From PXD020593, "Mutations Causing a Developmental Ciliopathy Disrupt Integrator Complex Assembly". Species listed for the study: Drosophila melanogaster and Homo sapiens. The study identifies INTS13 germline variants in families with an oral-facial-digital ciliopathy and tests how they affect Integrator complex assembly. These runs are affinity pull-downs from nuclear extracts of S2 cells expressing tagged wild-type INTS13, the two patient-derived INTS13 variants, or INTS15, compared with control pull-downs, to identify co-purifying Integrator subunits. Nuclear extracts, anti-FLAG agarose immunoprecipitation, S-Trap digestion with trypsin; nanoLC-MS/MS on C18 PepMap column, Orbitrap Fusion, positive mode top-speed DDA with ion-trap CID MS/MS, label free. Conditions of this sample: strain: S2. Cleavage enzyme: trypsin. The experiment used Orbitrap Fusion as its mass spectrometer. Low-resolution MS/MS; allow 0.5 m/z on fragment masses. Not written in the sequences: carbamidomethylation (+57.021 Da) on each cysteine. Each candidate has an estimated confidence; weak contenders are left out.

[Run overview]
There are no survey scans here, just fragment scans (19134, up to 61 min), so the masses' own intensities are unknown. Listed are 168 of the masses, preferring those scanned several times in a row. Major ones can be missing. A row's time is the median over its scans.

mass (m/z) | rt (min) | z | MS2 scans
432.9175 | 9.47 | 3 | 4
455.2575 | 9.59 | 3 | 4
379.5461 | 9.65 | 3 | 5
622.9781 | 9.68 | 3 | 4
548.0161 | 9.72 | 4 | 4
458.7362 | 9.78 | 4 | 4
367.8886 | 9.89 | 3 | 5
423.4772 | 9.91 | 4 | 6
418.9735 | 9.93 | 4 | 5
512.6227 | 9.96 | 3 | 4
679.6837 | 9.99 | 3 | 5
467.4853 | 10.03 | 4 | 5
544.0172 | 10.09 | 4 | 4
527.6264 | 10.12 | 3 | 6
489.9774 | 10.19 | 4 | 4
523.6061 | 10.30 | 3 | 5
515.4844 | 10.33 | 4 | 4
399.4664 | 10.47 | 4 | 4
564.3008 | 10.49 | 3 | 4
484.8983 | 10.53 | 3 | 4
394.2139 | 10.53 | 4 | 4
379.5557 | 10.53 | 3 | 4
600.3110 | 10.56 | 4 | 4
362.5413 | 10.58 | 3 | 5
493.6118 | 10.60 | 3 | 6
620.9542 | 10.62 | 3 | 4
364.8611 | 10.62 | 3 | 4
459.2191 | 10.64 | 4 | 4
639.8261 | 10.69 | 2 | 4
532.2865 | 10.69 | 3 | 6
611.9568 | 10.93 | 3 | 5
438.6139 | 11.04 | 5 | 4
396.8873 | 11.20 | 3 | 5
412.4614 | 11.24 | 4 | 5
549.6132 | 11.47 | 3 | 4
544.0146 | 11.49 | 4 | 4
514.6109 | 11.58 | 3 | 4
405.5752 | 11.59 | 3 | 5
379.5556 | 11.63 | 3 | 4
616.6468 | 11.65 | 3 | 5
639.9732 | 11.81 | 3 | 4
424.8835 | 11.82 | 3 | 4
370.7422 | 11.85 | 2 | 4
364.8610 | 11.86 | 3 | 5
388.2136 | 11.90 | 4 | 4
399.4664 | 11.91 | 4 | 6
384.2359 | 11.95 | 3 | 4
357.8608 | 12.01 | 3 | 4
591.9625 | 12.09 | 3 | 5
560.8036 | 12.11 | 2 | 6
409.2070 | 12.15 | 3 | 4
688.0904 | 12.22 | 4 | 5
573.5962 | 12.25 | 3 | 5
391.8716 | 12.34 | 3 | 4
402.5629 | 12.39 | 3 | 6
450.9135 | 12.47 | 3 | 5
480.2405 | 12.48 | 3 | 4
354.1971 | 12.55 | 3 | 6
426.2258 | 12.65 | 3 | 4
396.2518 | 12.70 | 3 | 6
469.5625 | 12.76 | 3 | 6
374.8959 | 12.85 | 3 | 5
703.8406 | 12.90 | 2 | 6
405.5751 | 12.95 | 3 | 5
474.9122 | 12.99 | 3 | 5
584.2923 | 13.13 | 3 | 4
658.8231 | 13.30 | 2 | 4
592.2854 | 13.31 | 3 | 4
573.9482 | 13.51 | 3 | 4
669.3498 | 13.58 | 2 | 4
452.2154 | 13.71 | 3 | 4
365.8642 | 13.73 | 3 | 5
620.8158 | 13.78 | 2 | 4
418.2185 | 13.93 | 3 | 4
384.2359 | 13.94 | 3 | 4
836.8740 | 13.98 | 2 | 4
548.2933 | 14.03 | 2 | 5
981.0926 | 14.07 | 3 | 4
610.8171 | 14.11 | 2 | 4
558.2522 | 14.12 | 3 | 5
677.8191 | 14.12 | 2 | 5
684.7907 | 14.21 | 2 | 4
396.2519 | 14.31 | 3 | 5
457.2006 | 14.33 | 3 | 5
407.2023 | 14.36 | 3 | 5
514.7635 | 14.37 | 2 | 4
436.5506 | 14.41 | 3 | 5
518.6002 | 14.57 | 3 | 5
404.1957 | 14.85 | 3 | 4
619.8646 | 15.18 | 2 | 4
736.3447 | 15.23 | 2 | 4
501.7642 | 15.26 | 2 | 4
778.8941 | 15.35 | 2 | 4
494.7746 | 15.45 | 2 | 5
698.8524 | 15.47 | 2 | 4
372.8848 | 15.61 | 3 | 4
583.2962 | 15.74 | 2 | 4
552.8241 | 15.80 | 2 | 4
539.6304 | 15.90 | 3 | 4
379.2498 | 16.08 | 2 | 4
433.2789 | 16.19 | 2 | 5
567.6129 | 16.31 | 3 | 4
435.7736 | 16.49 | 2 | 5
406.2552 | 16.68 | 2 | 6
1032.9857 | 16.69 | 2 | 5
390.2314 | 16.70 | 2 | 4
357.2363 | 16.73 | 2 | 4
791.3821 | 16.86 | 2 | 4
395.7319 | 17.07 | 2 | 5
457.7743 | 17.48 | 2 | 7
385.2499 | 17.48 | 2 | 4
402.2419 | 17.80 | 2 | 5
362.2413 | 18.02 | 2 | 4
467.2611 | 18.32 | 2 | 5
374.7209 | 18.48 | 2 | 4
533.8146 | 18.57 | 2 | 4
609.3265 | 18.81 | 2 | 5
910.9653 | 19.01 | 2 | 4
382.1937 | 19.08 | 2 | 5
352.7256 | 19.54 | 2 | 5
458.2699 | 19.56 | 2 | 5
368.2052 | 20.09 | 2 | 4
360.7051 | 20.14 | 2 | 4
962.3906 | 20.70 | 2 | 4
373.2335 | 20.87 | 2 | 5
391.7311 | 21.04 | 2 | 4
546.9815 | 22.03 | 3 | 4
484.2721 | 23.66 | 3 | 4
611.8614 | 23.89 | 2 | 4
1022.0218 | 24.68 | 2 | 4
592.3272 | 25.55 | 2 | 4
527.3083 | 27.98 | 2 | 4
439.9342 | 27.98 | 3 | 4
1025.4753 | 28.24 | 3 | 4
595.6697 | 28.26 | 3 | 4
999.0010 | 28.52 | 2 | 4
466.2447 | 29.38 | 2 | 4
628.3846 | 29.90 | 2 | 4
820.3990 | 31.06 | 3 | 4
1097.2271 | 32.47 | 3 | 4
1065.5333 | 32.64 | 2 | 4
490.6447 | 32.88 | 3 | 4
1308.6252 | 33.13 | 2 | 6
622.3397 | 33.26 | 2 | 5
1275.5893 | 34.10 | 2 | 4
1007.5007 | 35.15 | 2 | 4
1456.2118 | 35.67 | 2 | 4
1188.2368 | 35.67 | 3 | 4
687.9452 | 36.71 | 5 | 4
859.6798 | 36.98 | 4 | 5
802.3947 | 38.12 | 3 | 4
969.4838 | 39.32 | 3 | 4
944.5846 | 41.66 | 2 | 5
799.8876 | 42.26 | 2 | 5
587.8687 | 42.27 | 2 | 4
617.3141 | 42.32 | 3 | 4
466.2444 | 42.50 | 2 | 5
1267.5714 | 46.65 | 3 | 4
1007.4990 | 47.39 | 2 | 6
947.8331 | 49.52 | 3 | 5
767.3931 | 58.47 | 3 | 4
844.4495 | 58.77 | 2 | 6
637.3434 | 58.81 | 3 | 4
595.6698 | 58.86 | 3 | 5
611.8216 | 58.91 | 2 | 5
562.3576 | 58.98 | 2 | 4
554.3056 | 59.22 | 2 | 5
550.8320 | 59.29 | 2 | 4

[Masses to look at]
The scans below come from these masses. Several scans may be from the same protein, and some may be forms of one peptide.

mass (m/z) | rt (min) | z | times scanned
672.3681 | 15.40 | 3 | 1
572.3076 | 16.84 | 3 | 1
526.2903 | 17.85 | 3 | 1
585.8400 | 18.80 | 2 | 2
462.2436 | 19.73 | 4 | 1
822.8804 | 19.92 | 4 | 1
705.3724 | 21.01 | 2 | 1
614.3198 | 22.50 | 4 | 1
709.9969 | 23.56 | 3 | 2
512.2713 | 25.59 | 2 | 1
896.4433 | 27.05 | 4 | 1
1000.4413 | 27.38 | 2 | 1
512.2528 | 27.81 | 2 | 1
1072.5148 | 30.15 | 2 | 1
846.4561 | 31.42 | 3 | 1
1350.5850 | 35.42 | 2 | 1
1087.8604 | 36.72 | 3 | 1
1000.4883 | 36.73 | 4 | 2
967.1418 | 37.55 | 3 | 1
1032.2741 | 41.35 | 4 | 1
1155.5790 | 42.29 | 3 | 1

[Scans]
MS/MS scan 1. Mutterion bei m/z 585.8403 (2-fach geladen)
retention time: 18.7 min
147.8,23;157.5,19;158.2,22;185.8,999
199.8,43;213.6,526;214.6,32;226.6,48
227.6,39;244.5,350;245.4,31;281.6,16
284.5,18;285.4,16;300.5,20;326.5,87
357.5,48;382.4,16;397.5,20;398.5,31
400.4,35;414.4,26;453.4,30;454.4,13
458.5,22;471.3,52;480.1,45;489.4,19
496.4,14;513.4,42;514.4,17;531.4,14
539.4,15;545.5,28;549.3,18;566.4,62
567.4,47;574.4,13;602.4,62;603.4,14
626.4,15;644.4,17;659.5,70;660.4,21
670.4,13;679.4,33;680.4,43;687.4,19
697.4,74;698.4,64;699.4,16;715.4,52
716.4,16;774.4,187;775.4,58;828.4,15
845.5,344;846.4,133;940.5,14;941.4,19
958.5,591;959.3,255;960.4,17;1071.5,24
Interpretation: VILADNSTIPK
Confidence: almost certain
Source protein: Uncharacterized protein, isoform D (Dmel\CG31974, M9PDQ9)
Fragment matches: 213.6 b2; 244.5 y2; 326.5 b3; 357.5 y3; 397.5 b4; 458.5 y4; 480.1 y9++; 545.5 y5; 659.5 y6; 660.4 y6 M+1; 774.4 y7; 775.4 y7 M+1; 845.5 y8; 846.4 y8 M+1; 958.5 y9; 959.3 y9 M+1

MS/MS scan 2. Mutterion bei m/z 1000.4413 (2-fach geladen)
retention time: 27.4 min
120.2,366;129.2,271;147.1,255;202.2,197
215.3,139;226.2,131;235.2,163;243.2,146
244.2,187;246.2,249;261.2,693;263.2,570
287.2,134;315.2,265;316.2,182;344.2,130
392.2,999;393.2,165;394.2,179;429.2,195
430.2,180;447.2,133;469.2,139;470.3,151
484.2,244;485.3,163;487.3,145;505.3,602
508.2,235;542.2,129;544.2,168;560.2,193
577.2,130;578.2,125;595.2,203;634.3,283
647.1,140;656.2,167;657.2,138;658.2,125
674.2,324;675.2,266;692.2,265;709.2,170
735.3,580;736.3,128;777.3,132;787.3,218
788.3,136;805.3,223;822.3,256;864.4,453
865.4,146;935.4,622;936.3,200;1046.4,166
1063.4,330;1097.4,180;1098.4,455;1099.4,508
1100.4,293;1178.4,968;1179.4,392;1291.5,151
Interpretation: FDMNSNIDQAETEIMNK
Confidence: almost certain
Source protein: Uncharacterized protein, isoform D (Dmel\CG31974, M9PDQ9)
Fragment matches: 129.2 y1-H2O; 147.1 y1; 235.2 a2; 243.2 y2-H2O; 261.2 y2; 263.2 b2; 392.2 y3; 393.2 y3 M+1; 394.2 b3; 487.3 y4-H2O; 505.3 y4; 508.2 b4; 577.2 b5-H2O; 595.2 b5; 634.3 y5; 692.2 b6-NH3; 709.2 b6; 735.3 y6; 736.3 y6 M+1; 805.3 b7-NH3; 822.3 b7; 864.4 y7; 865.4 y7 M+1; 935.4 y8; 936.3 y8 M+1; 1046.4 y9-NH3; 1063.4 y9; 1178.4 y10; 1179.4 y10 M+1; 1291.5 y11

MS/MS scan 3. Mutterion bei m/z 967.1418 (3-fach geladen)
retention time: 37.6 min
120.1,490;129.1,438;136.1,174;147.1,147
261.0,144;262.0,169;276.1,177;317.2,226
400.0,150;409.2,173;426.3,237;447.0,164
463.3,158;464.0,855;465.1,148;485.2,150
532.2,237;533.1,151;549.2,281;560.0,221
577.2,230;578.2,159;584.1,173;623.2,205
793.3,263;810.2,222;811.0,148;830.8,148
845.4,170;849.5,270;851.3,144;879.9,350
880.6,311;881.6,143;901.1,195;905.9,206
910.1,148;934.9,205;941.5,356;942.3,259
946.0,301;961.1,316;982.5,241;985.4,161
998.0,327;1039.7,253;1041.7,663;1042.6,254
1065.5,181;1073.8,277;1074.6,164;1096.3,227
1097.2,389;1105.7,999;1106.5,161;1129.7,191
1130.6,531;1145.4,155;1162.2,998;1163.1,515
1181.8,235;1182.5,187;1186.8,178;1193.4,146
Interpretation: SDNM(ox)IIQSIALLDQLDKDVNTFSM(ox)R
Confidence: almost certain
Source protein: Nucleolar protein 56 (Nop56, Q8IGT5)
Fragment matches: 120.1 immonium F; 317.2 b3; 409.2 y3; 447.0 b4-NH3; 464.0 b4; 465.1 b4 M+1; 549.2 a5; 577.2 b5; 793.3 y13++; 849.5 y14++; 905.9 y15++; 941.5 y16++; 961.1 precursor-H2O+++; 985.4 y8; 998.0 y17++; 1041.7 y18++; 1065.5 b19++; 1105.7 y19++; 1162.2 y20++

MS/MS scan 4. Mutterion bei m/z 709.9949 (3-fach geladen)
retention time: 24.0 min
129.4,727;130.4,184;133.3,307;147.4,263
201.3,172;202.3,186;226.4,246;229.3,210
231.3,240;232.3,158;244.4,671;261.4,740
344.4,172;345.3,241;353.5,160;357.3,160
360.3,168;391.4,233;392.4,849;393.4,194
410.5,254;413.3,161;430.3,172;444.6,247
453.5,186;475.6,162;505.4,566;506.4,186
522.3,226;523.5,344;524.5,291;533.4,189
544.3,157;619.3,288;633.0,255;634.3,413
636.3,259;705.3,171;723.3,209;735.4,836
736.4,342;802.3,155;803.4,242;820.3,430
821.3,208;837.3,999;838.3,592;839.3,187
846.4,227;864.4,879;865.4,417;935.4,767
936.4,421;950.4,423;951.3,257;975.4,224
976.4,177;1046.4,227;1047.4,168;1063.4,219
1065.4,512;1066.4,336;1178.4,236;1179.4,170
Against scan 2, the neutral mass is about 128.09 Da heavier. The peaks in common include scan 2's y3, y4, y5, y6, y7, y8, y9 and y10. Moved by the same mass: scan 2's b2 to 391.4 (b3 here), b3 to 522.3 (b4 here), b4 to 636.3 (b5 here), b5 to 723.3 (b6 here), b6 to 837.3 (b7 here).
Interpretation: KFDMNSNIDQAETEIMNK
Confidence: almost certain
Source protein: Uncharacterized protein, isoform D (Dmel\CG31974, M9PDQ9)
Fragment matches: 147.4 y1; 261.4 y2; 391.4 b3; 392.4 y3; 393.4 y3 M+1; 475.6 b8++; 505.4 y4; 506.4 y4 M+1; 522.3 b4; 533.4 b9++; 619.3 b5-NH3; 633.0 b11++; 634.3 y5; 636.3 b5; 705.3 b6-H2O; 723.3 b6; 735.4 y6; 736.4 y6 M+1; 820.3 b7-NH3; 821.3 b7-NH3 M+1; 837.3 b7; 838.3 b7 M+1; 846.4 y7-H2O; 864.4 y7; 865.4 y7 M+1; 935.4 y8; 936.4 y8 M+1; 950.4 b8; 951.3 b8 M+1; 1063.4 y9; 1065.4 b9; 1066.4 b9 M+1; 1178.4 y10; 1179.4 y10 M+1

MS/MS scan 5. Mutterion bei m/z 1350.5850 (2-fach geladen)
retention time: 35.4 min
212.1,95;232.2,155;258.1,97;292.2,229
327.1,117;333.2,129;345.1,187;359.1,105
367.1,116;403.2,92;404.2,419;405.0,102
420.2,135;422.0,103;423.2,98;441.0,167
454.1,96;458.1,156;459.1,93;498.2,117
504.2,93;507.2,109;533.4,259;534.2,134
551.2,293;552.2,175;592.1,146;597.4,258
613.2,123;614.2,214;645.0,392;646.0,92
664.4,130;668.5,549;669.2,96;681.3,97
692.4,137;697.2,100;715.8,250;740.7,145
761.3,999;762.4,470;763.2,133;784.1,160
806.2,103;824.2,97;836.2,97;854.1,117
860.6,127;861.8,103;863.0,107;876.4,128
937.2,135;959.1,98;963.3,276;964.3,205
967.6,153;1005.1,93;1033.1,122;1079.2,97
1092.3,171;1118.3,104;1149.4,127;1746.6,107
Interpretation: TSSEQYQMYIDMMESDPIFATGR
Confidence: almost certain
Source protein: Regulatory protein zeste (prod, Q7JNE1)
Fragment matches: 232.2 y2; 258.1 b3-H2O; 333.2 y3; 404.2 y4; 551.2 y5; 664.4 y6; 761.3 y7; 762.4 y7 M+1; 806.2 b7-H2O; 824.2 b7; 876.4 y8; 937.2 b8-H2O; 963.3 y9; 964.3 y9 M+1; 1092.3 y10; 1118.3 b9

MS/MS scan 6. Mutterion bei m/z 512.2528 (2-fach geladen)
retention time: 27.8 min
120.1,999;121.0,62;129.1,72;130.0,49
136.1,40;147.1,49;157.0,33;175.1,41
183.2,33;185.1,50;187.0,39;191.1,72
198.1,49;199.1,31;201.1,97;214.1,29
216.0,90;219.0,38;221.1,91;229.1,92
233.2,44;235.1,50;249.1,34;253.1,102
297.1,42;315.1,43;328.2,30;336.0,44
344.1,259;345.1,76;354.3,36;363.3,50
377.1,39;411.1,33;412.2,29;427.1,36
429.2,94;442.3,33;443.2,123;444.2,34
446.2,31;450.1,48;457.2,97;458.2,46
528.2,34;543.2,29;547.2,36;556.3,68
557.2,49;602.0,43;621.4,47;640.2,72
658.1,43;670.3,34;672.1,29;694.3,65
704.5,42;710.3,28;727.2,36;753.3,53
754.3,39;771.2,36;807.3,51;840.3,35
Interpretation: IDDIVNTFS
Confidence: almost certain
Source protein: T-complex protein 1 subunit delta (CCT4, Q9VK69)
Fragment matches: 120.1 immonium F; 201.1 a2; 229.1 b2; 235.1 y2-H2O; 253.1 y2; 344.1 b3; 429.2 a4; 457.2 b4; 556.3 b5; 670.3 b6; 753.3 b7-H2O

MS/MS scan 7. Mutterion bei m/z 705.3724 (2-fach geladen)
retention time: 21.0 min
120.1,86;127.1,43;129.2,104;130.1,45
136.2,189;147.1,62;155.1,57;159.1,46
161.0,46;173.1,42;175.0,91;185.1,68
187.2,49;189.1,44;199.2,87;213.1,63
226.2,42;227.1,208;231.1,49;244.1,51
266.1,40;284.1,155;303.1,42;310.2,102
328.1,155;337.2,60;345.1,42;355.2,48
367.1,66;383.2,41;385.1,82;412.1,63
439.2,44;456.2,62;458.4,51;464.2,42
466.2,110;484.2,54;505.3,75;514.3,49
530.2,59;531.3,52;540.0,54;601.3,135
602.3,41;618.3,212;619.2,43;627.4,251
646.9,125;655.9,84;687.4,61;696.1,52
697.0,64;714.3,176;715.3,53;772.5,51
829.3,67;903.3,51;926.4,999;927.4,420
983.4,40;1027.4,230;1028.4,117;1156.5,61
Interpretation: VGPETPDIANLQR
Confidence: almost certain
Source protein: RNA-binding protein pno1 (l(1)G0004, Q9VR89)
Fragment matches: 129.2 a2; 175.0 y1; 303.1 y2; 355.2 a4; 383.2 b4; 456.2 a5; 466.2 b5-H2O; 484.2 b5; 514.3 y9++; 530.2 y4; 601.3 y5; 602.3 y5 M+1; 618.3 y11-H2O++; 627.4 y11++; 646.9 y12-H2O++; 655.9 y12++; 714.3 y6; 715.3 y6 M+1; 829.3 y7; 926.4 y8; 927.4 y8 M+1; 1027.4 y9; 1028.4 y9 M+1; 1156.5 y10

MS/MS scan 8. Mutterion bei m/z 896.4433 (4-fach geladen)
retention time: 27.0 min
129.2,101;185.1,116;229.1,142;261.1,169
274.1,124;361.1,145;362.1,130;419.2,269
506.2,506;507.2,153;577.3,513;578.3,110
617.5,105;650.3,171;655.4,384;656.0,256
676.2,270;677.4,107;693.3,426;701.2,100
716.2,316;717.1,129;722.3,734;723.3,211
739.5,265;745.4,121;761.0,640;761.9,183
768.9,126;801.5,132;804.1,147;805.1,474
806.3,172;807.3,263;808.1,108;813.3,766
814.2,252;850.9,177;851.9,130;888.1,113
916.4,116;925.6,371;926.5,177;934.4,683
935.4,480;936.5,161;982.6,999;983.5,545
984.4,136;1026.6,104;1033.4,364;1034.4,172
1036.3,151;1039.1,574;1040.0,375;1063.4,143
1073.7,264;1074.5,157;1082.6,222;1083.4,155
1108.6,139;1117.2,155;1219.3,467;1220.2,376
Interpretation: TLHCRPIASLDHFTAENLSSADLVEEVASGTNK
Confidence: almost certain
Source protein: T-complex protein 1 subunit delta (CCT4, Q9VK69)
Fragment matches: 261.1 y2; 362.1 y3; 419.2 y4; 506.2 y5; 507.2 y5 M+1; 577.3 y6; 578.3 y6 M+1; 617.5 b16+++; 650.3 b5-H2O; 655.4 b17+++; 676.2 y7; 677.4 y7 M+1; 693.3 b18+++; 701.2 b12++; 722.3 b19+++; 801.5 y16-H2O++; 805.1 y8; 806.3 y8 M+1; 813.3 b22+++; 850.9 b23+++; 916.4 y9-H2O or b16-H2O++; 925.6 b16++; 934.4 y9; 935.4 y9 M+1; 982.6 b17++; 1026.6 b28+++; 1033.4 y10; 1034.4 y10 M+1; 1039.1 b18++; 1082.6 b19++ or y21-H2O++; 1219.3 b22++

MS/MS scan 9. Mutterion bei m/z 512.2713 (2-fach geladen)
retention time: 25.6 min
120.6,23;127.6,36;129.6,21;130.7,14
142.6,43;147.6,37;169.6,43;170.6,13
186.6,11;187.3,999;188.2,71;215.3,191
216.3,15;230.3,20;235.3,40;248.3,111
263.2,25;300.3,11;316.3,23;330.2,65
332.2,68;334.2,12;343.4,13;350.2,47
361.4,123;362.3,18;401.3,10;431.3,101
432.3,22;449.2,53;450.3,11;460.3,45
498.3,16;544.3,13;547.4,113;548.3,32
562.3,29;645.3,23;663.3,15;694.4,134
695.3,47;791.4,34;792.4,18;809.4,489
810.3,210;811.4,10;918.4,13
Interpretation: DVDFSVLTK
Confidence: almost certain
Source protein: Uncharacterized protein, isoform D (Dmel\CG31974, M9PDQ9)
Fragment matches: 187.3 a2; 215.3 b2; 248.3 y2; 330.2 b3; 361.4 y3; 362.3 y3 M+1; 449.2 a4; 547.4 y5; 548.3 y5 M+1; 645.3 b6-H2O; 694.4 y6; 695.3 y6 M+1; 809.4 y7; 810.3 y7 M+1

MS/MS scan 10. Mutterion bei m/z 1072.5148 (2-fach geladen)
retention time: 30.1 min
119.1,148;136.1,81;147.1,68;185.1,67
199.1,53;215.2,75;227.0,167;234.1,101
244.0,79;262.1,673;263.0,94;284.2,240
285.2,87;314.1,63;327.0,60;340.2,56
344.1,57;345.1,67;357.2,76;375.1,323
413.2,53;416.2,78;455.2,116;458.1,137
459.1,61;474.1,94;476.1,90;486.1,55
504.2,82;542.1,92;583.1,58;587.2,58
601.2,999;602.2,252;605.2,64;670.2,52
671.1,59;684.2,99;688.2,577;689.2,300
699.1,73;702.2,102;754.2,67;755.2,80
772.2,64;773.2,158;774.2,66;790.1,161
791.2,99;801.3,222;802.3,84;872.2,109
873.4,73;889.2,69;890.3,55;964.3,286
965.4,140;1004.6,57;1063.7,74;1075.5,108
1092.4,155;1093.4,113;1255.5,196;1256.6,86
Interpretation: TCITENAVYQYLSPELDK
Confidence: almost certain
Source protein: Uncharacterized protein, isoform D (Dmel\CG31974, M9PDQ9)
Fragment matches: 136.1 immonium Y; 147.1 y1; 234.1 a2; 262.1 y2; 375.1 y3 or b3; 458.1 b4-H2O; 476.1 b4; 486.1 y4-H2O; 504.2 y4; 583.1 y5-H2O; 587.2 b5-H2O; 601.2 y5; 602.2 y5 M+1; 605.2 b5; 670.2 y6-H2O; 671.1 y6-NH3; 688.2 y6; 689.2 y6 M+1; 702.2 b6-NH3; 772.2 b7-H2O; 773.2 b7-NH3; 774.2 b7-NH3 M+1; 790.1 b7; 791.2 b7 M+1; 801.3 y7; 802.3 y7 M+1; 872.2 b8-NH3; 873.4 b8-NH3 M+1; 889.2 b8; 964.3 y8; 965.4 y8 M+1; 1075.5 y9-NH3; 1092.4 y9; 1093.4 y9 M+1; 1255.5 y10; 1256.6 y10 M+1

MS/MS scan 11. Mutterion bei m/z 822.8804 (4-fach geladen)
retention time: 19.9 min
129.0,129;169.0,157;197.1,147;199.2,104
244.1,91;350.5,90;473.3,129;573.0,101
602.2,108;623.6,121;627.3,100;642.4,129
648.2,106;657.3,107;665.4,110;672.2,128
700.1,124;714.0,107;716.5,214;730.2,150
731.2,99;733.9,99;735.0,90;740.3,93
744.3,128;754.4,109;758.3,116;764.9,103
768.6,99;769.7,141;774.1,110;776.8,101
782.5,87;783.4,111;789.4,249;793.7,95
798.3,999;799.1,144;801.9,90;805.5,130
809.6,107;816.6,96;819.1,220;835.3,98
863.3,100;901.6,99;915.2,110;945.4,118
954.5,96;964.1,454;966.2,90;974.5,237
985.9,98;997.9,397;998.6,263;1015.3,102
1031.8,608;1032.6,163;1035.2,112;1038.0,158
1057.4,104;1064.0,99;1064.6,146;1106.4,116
Interpretation: VPTTGGETMLNLKSEKDEHDDEMEELGQR
Confidence: almost certain
Source protein: Regulatory protein zeste (prod, Q7JNE1)
Fragment matches: 197.1 b2; 473.3 y4; 602.2 y5; 642.4 b7; 672.2 b13++; 901.6 b17++; 945.4 y24+++; 964.1 y25+++; 966.2 b18++; 997.9 y26+++; 1031.8 y27+++; 1038.0 y17++; 1106.4 y9

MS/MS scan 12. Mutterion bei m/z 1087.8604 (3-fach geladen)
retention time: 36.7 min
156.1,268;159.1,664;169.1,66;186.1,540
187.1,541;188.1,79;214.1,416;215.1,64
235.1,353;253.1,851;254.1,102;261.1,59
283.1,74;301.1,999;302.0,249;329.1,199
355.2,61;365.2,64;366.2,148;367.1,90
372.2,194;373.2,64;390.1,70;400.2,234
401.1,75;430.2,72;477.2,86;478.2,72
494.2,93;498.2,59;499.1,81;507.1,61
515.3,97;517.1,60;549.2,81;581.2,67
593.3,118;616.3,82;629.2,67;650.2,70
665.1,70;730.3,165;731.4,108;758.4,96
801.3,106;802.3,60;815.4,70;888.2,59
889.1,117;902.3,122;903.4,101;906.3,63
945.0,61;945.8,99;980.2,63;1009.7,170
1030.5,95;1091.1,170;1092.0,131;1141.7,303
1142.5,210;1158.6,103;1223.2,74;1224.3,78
Interpretation: SVNVDTSNYTYELFLEEVQQTAHVQLPH
Confidence: almost certain
Source protein: Uncharacterized protein, isoform D (Dmel\CG31974, M9PDQ9)
Fragment matches: 156.1 y1; 159.1 a2; 169.1 b2-H2O; 187.1 b2; 235.1 y2-H2O; 253.1 y2; 283.1 b3-H2O; 301.1 b3; 366.2 y3; 372.2 a4; 400.2 b4; 401.1 b4 M+1; 477.2 y4-NH3; 494.2 y4; 498.2 b5-NH3; 515.3 b5; 593.3 y5; 616.3 b6; 629.2 y11++; 730.3 y6; 758.4 y13++; 801.3 y7; 802.3 y7 M+1; 902.3 y8; 945.0 y16++; 1009.7 y17++; 1030.5 y9; 1091.1 y18++; 1141.7 y19++; 1158.6 y10; 1223.2 y20++

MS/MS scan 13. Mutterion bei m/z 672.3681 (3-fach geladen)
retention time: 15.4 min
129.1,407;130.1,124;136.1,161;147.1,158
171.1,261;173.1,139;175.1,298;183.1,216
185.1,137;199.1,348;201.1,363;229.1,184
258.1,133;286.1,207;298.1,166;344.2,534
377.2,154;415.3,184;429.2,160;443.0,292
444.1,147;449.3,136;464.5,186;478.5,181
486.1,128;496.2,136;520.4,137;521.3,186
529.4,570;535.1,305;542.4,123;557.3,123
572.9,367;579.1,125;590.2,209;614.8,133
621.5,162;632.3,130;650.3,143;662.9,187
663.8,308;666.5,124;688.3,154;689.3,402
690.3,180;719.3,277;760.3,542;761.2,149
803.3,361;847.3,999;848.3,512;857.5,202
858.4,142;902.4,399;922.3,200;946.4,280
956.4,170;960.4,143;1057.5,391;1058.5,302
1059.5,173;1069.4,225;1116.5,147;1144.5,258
Interpretation: ATKVDRDAVLVQENVTTR
Confidence: almost certain
Source protein: Uncharacterized protein, isoform D (Dmel\CG31974, M9PDQ9)
Fragment matches: 173.1 b2; 175.1 y1; 201.1 b4++; 258.1 y2-H2O or b5++; 377.2 y3; 429.2 b8++; 521.3 y9-H2O++; 535.1 b10++; 590.2 y5; 666.5 precursor-H2O+++; 719.3 y6; 847.3 y7; 848.3 y7 M+1; 946.4 y8; 956.4 b9; 1069.4 b10

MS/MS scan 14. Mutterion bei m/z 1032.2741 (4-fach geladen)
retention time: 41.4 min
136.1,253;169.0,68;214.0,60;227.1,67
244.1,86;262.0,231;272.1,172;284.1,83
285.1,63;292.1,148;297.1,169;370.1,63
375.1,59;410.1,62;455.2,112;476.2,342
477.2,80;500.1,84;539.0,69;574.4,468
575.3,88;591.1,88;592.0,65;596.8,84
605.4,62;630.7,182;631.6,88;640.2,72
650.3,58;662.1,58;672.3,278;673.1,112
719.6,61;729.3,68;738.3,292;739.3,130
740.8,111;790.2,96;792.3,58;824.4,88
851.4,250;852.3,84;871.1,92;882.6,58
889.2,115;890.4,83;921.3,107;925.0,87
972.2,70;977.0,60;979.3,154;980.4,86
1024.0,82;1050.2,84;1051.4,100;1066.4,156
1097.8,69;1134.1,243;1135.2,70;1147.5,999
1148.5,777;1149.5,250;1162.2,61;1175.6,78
Against scan 10, this peptide measures about 1982.05 Da heavier. The peaks in common include that scan's b5, b7 and b8.
Interpretation: TCITENAVYQYLSPELDKLQLESGILPAQIFDGFPR
Confidence: highly likely
Source protein: Uncharacterized protein, isoform D (Dmel\CG31974, M9PDQ9)
Fragment matches: 136.1 immonium Y; 262.0 b2; 272.1 y2; 375.1 b3; 476.2 y4 or b4; 574.4 y10++; 591.1 y5; 605.4 b5; 630.7 y11++; 672.3 b11++; 738.3 y6; 739.3 y6 M+1; 790.2 b7; 851.4 y7; 852.3 y7 M+1; 889.2 b8; 979.3 y8; 980.4 y8 M+1; 1147.5 y10; 1148.5 y10 M+1

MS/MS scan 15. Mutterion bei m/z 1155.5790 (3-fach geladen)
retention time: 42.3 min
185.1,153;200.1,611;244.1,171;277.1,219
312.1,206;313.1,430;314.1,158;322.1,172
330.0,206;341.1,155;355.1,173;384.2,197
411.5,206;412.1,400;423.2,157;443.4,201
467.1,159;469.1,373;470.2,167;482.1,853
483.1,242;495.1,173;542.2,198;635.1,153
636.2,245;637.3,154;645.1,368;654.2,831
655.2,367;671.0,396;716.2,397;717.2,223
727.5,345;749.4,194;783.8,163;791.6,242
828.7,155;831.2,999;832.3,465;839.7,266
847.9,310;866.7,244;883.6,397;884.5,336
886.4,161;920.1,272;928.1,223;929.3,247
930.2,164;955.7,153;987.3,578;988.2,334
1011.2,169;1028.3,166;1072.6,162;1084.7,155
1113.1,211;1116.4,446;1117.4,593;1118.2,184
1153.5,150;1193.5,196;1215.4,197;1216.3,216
Interpretation: AQIVGGGAPEIEM(ox)ALQLAALAQTVEGVDAYCFR
Confidence: highly likely
Source protein: T-complex protein 1 subunit delta (CCT4, Q9VK69)
Fragment matches: 200.1 b2; 313.1 b3; 322.1 y2; 384.2 a4; 412.1 b4; 469.1 b5; 482.1 y3; 483.1 y3 M+1; 636.2 b8-H2O; 645.1 y4; 654.2 b8; 655.2 b8 M+1; 716.2 y5; 717.2 y5 M+1; 791.6 b16++; 831.2 y6; 832.3 y6 M+1; 847.9 b17++; 883.6 b18++; 886.4 y16++; 987.3 y8; 988.2 y8 M+1; 1011.2 b21++; 1116.4 y9; 1215.4 y10

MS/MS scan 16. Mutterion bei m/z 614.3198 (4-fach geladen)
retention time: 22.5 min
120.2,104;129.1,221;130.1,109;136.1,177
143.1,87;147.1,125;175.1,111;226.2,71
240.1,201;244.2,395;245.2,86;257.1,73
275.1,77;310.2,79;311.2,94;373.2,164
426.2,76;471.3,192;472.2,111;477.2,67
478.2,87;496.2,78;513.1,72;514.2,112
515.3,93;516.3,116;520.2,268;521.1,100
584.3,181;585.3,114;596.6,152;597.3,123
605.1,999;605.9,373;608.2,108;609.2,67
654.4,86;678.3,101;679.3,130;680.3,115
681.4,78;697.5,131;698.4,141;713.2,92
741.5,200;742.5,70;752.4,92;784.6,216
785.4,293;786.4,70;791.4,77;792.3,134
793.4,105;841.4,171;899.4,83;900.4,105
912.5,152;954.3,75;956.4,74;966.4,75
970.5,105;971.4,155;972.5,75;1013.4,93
Interpretation: EPSSLTSALSSSDAQQIAHQLKR
Confidence: almost certain
Source protein: Regulatory protein zeste (prod, Q7JNE1)
Fragment matches: 175.1 y1; 373.2 a4; 496.2 b5-H2O; 514.2 b5; 597.3 b6-H2O or y10++; 654.4 y11++; 698.4 y12++; 741.5 y13++; 752.4 y6; 785.4 y14++; 841.4 y15++; 971.4 y18++

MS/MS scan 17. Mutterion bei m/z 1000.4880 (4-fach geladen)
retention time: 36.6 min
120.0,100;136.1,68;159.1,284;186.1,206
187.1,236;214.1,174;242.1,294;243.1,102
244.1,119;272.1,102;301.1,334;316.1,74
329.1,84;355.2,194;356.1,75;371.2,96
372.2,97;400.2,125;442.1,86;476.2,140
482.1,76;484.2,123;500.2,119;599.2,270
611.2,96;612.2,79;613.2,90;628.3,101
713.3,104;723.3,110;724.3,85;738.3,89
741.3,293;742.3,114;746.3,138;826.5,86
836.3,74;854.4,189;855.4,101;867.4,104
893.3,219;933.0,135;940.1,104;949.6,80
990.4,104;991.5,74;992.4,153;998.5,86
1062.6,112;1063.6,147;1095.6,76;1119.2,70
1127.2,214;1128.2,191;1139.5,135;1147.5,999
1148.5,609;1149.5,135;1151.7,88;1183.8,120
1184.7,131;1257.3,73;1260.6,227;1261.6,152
Interpretation: SVNVDTSNYTYELFLEEVQQTAHVQLPHAIFM(ox)MK
Confidence: about even
Alternatives: SVNVDTSNYTYELFLEEVQQTAHVQLPHAIFMM(ox)K [about even]
Same sequence; the site is what is uncertain.
Source protein: Uncharacterized protein, isoform D (Dmel\CG31974, M9PDQ9)
Fragment matches (first sequence): 120.0 immonium F; 136.1 immonium Y; 159.1 a2; 187.1 b2; 301.1 b3; 372.2 a4; 400.2 b4; 599.2 b6-NH3; 738.3 y6-H2O; 893.3 y7; 990.4 y8; 991.5 y8 M+1; 998.5 y17++; 1062.6 y18++; 1127.2 y19++; 1183.8 y20++; 1257.3 y21++

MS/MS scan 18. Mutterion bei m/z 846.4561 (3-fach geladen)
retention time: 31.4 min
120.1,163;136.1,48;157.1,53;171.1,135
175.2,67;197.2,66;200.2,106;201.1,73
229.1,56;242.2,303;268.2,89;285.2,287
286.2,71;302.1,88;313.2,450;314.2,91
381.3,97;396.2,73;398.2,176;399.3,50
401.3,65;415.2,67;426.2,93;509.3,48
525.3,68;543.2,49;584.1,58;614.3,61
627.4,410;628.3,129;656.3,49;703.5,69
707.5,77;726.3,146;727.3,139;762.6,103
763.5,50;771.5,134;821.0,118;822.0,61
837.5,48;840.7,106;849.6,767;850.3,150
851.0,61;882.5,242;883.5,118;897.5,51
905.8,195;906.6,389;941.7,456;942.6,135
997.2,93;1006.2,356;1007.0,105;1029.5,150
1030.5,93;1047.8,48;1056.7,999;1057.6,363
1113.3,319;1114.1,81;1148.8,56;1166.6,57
Interpretation: LGAAITEAIGVQCSHFGVVPEILR
Confidence: almost certain
Source protein: Nucleolar protein 56 (Nop56, Q8IGT5)
Fragment matches: 120.1 immonium F; 171.1 b2; 175.2 y1; 242.2 b3; 285.2 a4; 313.2 b4; 398.2 a5; 401.3 y3; 426.2 b5; 509.3 b6-H2O; 627.4 y5; 628.3 y5 M+1; 656.3 b7; 707.5 y12++; 726.3 y6; 771.5 y13++; 821.0 y14++; 849.6 y15++; 882.5 y8; 883.5 y8 M+1; 905.8 y16++; 906.6 b18++; 941.7 y17++; 997.2 y18-H2O++; 1006.2 y18++; 1029.5 y9; 1030.5 y9 M+1; 1056.7 y19++; 1113.3 y20++; 1148.8 y21++; 1166.6 y10

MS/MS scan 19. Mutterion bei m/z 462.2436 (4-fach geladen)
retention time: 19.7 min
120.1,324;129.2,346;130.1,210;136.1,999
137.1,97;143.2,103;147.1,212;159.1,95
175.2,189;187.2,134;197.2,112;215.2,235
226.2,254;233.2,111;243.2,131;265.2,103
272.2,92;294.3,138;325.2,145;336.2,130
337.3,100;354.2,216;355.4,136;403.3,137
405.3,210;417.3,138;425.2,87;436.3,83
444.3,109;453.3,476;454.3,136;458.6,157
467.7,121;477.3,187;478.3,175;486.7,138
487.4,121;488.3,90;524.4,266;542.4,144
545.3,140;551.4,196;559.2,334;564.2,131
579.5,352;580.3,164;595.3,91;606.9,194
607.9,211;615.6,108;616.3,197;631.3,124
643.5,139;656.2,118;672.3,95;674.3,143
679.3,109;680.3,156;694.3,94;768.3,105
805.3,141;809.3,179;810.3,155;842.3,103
Interpretation: KPQVYEEYVRPYFK
Confidence: almost certain
Source protein: Uncharacterized protein, isoform D (Dmel\CG31974, M9PDQ9)
Fragment matches: 120.1 immonium F; 129.2 y1-H2O; 136.1 immonium Y; 147.1 y1; 226.2 b2; 336.2 b3-H2O; 354.2 b3; 453.3 b4; 454.3 b4 M+1; 551.4 y8++; 616.3 b5 or y9++

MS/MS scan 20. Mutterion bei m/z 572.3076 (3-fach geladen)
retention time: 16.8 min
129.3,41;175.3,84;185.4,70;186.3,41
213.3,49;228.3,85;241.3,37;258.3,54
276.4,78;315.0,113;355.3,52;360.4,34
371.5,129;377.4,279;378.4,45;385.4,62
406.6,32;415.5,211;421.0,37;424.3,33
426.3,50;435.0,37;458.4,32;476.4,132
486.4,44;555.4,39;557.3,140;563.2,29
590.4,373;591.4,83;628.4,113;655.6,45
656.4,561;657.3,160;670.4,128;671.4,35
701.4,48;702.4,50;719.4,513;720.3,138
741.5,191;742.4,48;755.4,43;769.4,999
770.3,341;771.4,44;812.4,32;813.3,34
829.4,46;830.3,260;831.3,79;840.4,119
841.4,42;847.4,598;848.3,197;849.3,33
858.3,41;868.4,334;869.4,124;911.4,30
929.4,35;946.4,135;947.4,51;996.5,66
Compared with scan 13, this peptide measures about 300.18 Da lighter. Shared peaks include scan 13's y1, y3, y5, y6, y7 and y8. Moved by the same mass, divided by the ion's charge: scan 13's b9 to 656.4 (b6 here), b10 to 769.4 (b7 here), b10++ to 385.4 (b7++ here).
Interpretation: VDRDAVLVQENVTTR
Confidence: almost certain
Source protein: Uncharacterized protein, isoform D (Dmel\CG31974, M9PDQ9)
Fragment matches: 175.3 y1; 258.3 y2-H2O; 276.4 y2; 377.4 y3; 378.4 y3 M+1; 385.4 b7++; 415.5 y7-H2O++; 424.3 y7++; 435.0 b8++; 476.4 y4; 486.4 b4; 557.3 b5; 590.4 y5; 591.4 y5 M+1; 628.4 a6; 656.4 b6; 657.3 b6 M+1; 701.4 y6-H2O; 702.4 y6-NH3; 719.4 y6; 769.4 b7; 770.3 b7 M+1; 847.4 y7; 848.3 y7 M+1; 868.4 b8; 869.4 b8 M+1; 946.4 y8; 947.4 y8 M+1; 996.5 b9

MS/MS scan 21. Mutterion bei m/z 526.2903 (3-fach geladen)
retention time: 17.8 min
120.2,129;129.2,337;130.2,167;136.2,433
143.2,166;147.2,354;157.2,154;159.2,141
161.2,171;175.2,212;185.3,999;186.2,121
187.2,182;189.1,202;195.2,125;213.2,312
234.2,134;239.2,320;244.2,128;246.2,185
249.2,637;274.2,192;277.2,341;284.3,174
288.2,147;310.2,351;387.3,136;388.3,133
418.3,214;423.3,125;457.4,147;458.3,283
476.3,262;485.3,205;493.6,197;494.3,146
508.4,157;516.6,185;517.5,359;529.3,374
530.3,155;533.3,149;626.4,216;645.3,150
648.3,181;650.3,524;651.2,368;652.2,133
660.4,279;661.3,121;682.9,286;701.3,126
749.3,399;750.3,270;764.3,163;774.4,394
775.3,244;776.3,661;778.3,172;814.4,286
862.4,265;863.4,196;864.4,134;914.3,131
Against scan 1, the neutral mass is about 406.18 Da heavier. The peaks in common include scan 1's b2. Moved by the same mass, divided by the ion's charge: scan 1's y2 to 650.3 (y5 here), y9++ to 682.9 (y12++ here).
Interpretation: VILADNSTIPKDYK
Confidence: almost certain
Source protein: Uncharacterized protein, isoform D (Dmel\CG31974, M9PDQ9)
Fragment matches: 136.2 immonium Y; 147.2 y1; 185.3 a2; 195.2 b2-H2O; 213.2 b2; 277.2 y4++; 310.2 y2; 476.3 y8++; 494.3 b5-H2O; 533.3 y9++; 626.4 b6 or y11++; 650.3 y5; 682.9 y12++

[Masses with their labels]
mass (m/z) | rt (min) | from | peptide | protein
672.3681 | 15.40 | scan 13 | ATKVDRDAVLVQENVTTR | Uncharacterized protein, isoform D (M9PDQ9)
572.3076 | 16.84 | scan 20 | VDRDAVLVQENVTTR | Uncharacterized protein, isoform D (M9PDQ9)
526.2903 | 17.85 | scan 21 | VILADNSTIPKDYK | Uncharacterized protein, isoform D (M9PDQ9)
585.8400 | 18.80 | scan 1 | VILADNSTIPK | Uncharacterized protein, isoform D (M9PDQ9)
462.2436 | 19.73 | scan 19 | KPQVYEEYVRPYFK | Uncharacterized protein, isoform D (M9PDQ9)
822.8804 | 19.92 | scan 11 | VPTTGGETMLNLKSEKDEHDDEMEELGQR | prod
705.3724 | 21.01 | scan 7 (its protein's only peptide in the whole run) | VGPETPDIANLQR | l(1)G0004 (rests on one peptide)
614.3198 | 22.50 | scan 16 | EPSSLTSALSSSDAQQIAHQLKR | prod
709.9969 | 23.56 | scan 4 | KFDMNSNIDQAETEIMNK | Uncharacterized protein, isoform D (M9PDQ9)
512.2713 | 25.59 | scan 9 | DVDFSVLTK | Uncharacterized protein, isoform D (M9PDQ9)
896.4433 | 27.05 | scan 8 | TLHCRPIASLDHFTAENLSSADLVEEVASGTNK | CCT4
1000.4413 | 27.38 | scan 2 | FDMNSNIDQAETEIMNK | Uncharacterized protein, isoform D (M9PDQ9)
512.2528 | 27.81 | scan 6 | IDDIVNTFS | CCT4
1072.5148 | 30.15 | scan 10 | TCITENAVYQYLSPELDK | Uncharacterized protein, isoform D (M9PDQ9)
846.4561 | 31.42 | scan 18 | LGAAITEAIGVQCSHFGVVPEILR | Nop56
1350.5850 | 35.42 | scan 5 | TSSEQYQMYIDMMESDPIFATGR | prod
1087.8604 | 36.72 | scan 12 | SVNVDTSNYTYELFLEEVQQTAHVQLPH | Uncharacterized protein, isoform D (M9PDQ9)
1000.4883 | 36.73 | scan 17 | SVNVDTSNYTYELFLEEVQQTAHVQLPHAIFM(ox)MK (site uncertain) | Uncharacterized protein, isoform D (M9PDQ9)
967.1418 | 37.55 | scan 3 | SDNM(ox)IIQSIALLDQLDKDVNTFSM(ox)R | Nop56
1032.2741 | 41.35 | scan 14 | TCITENAVYQYLSPELDKLQLESGILPAQIFDGFPR | Uncharacterized protein, isoform D (M9PDQ9)
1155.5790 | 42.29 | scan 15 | AQIVGGGAPEIEM(ox)ALQLAALAQTVEGVDAYCFR | CCT4

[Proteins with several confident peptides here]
- Scans 1, 2, 4, 9, 10, 12, 13, 14, 17, 19, 20 and 21: 12 peptides of Uncharacterized protein, isoform D (Dmel\CG31974, M9PDQ9). These scans cover residues 83-118, 130-147, 184-215 and 335-391 of its 416 residues.
- Scans 3 and 18: 2 peptides of Nucleolar protein 56 (Nop56, Q8IGT5). These scans cover residues 101-124 and 165-189 of its 496 residues.
- Scans 5, 11 and 16: 3 peptides of Regulatory protein zeste (prod, Q7JNE1). These scans cover residues 12-34, 111-139 and 294-316 of its 346 residues.
- Scans 6, 8 and 15: 3 peptides of T-complex protein 1 subunit delta (CCT4, Q9VK69). These scans cover residues 333-365, 413-445 and 525-533 of its 533 residues.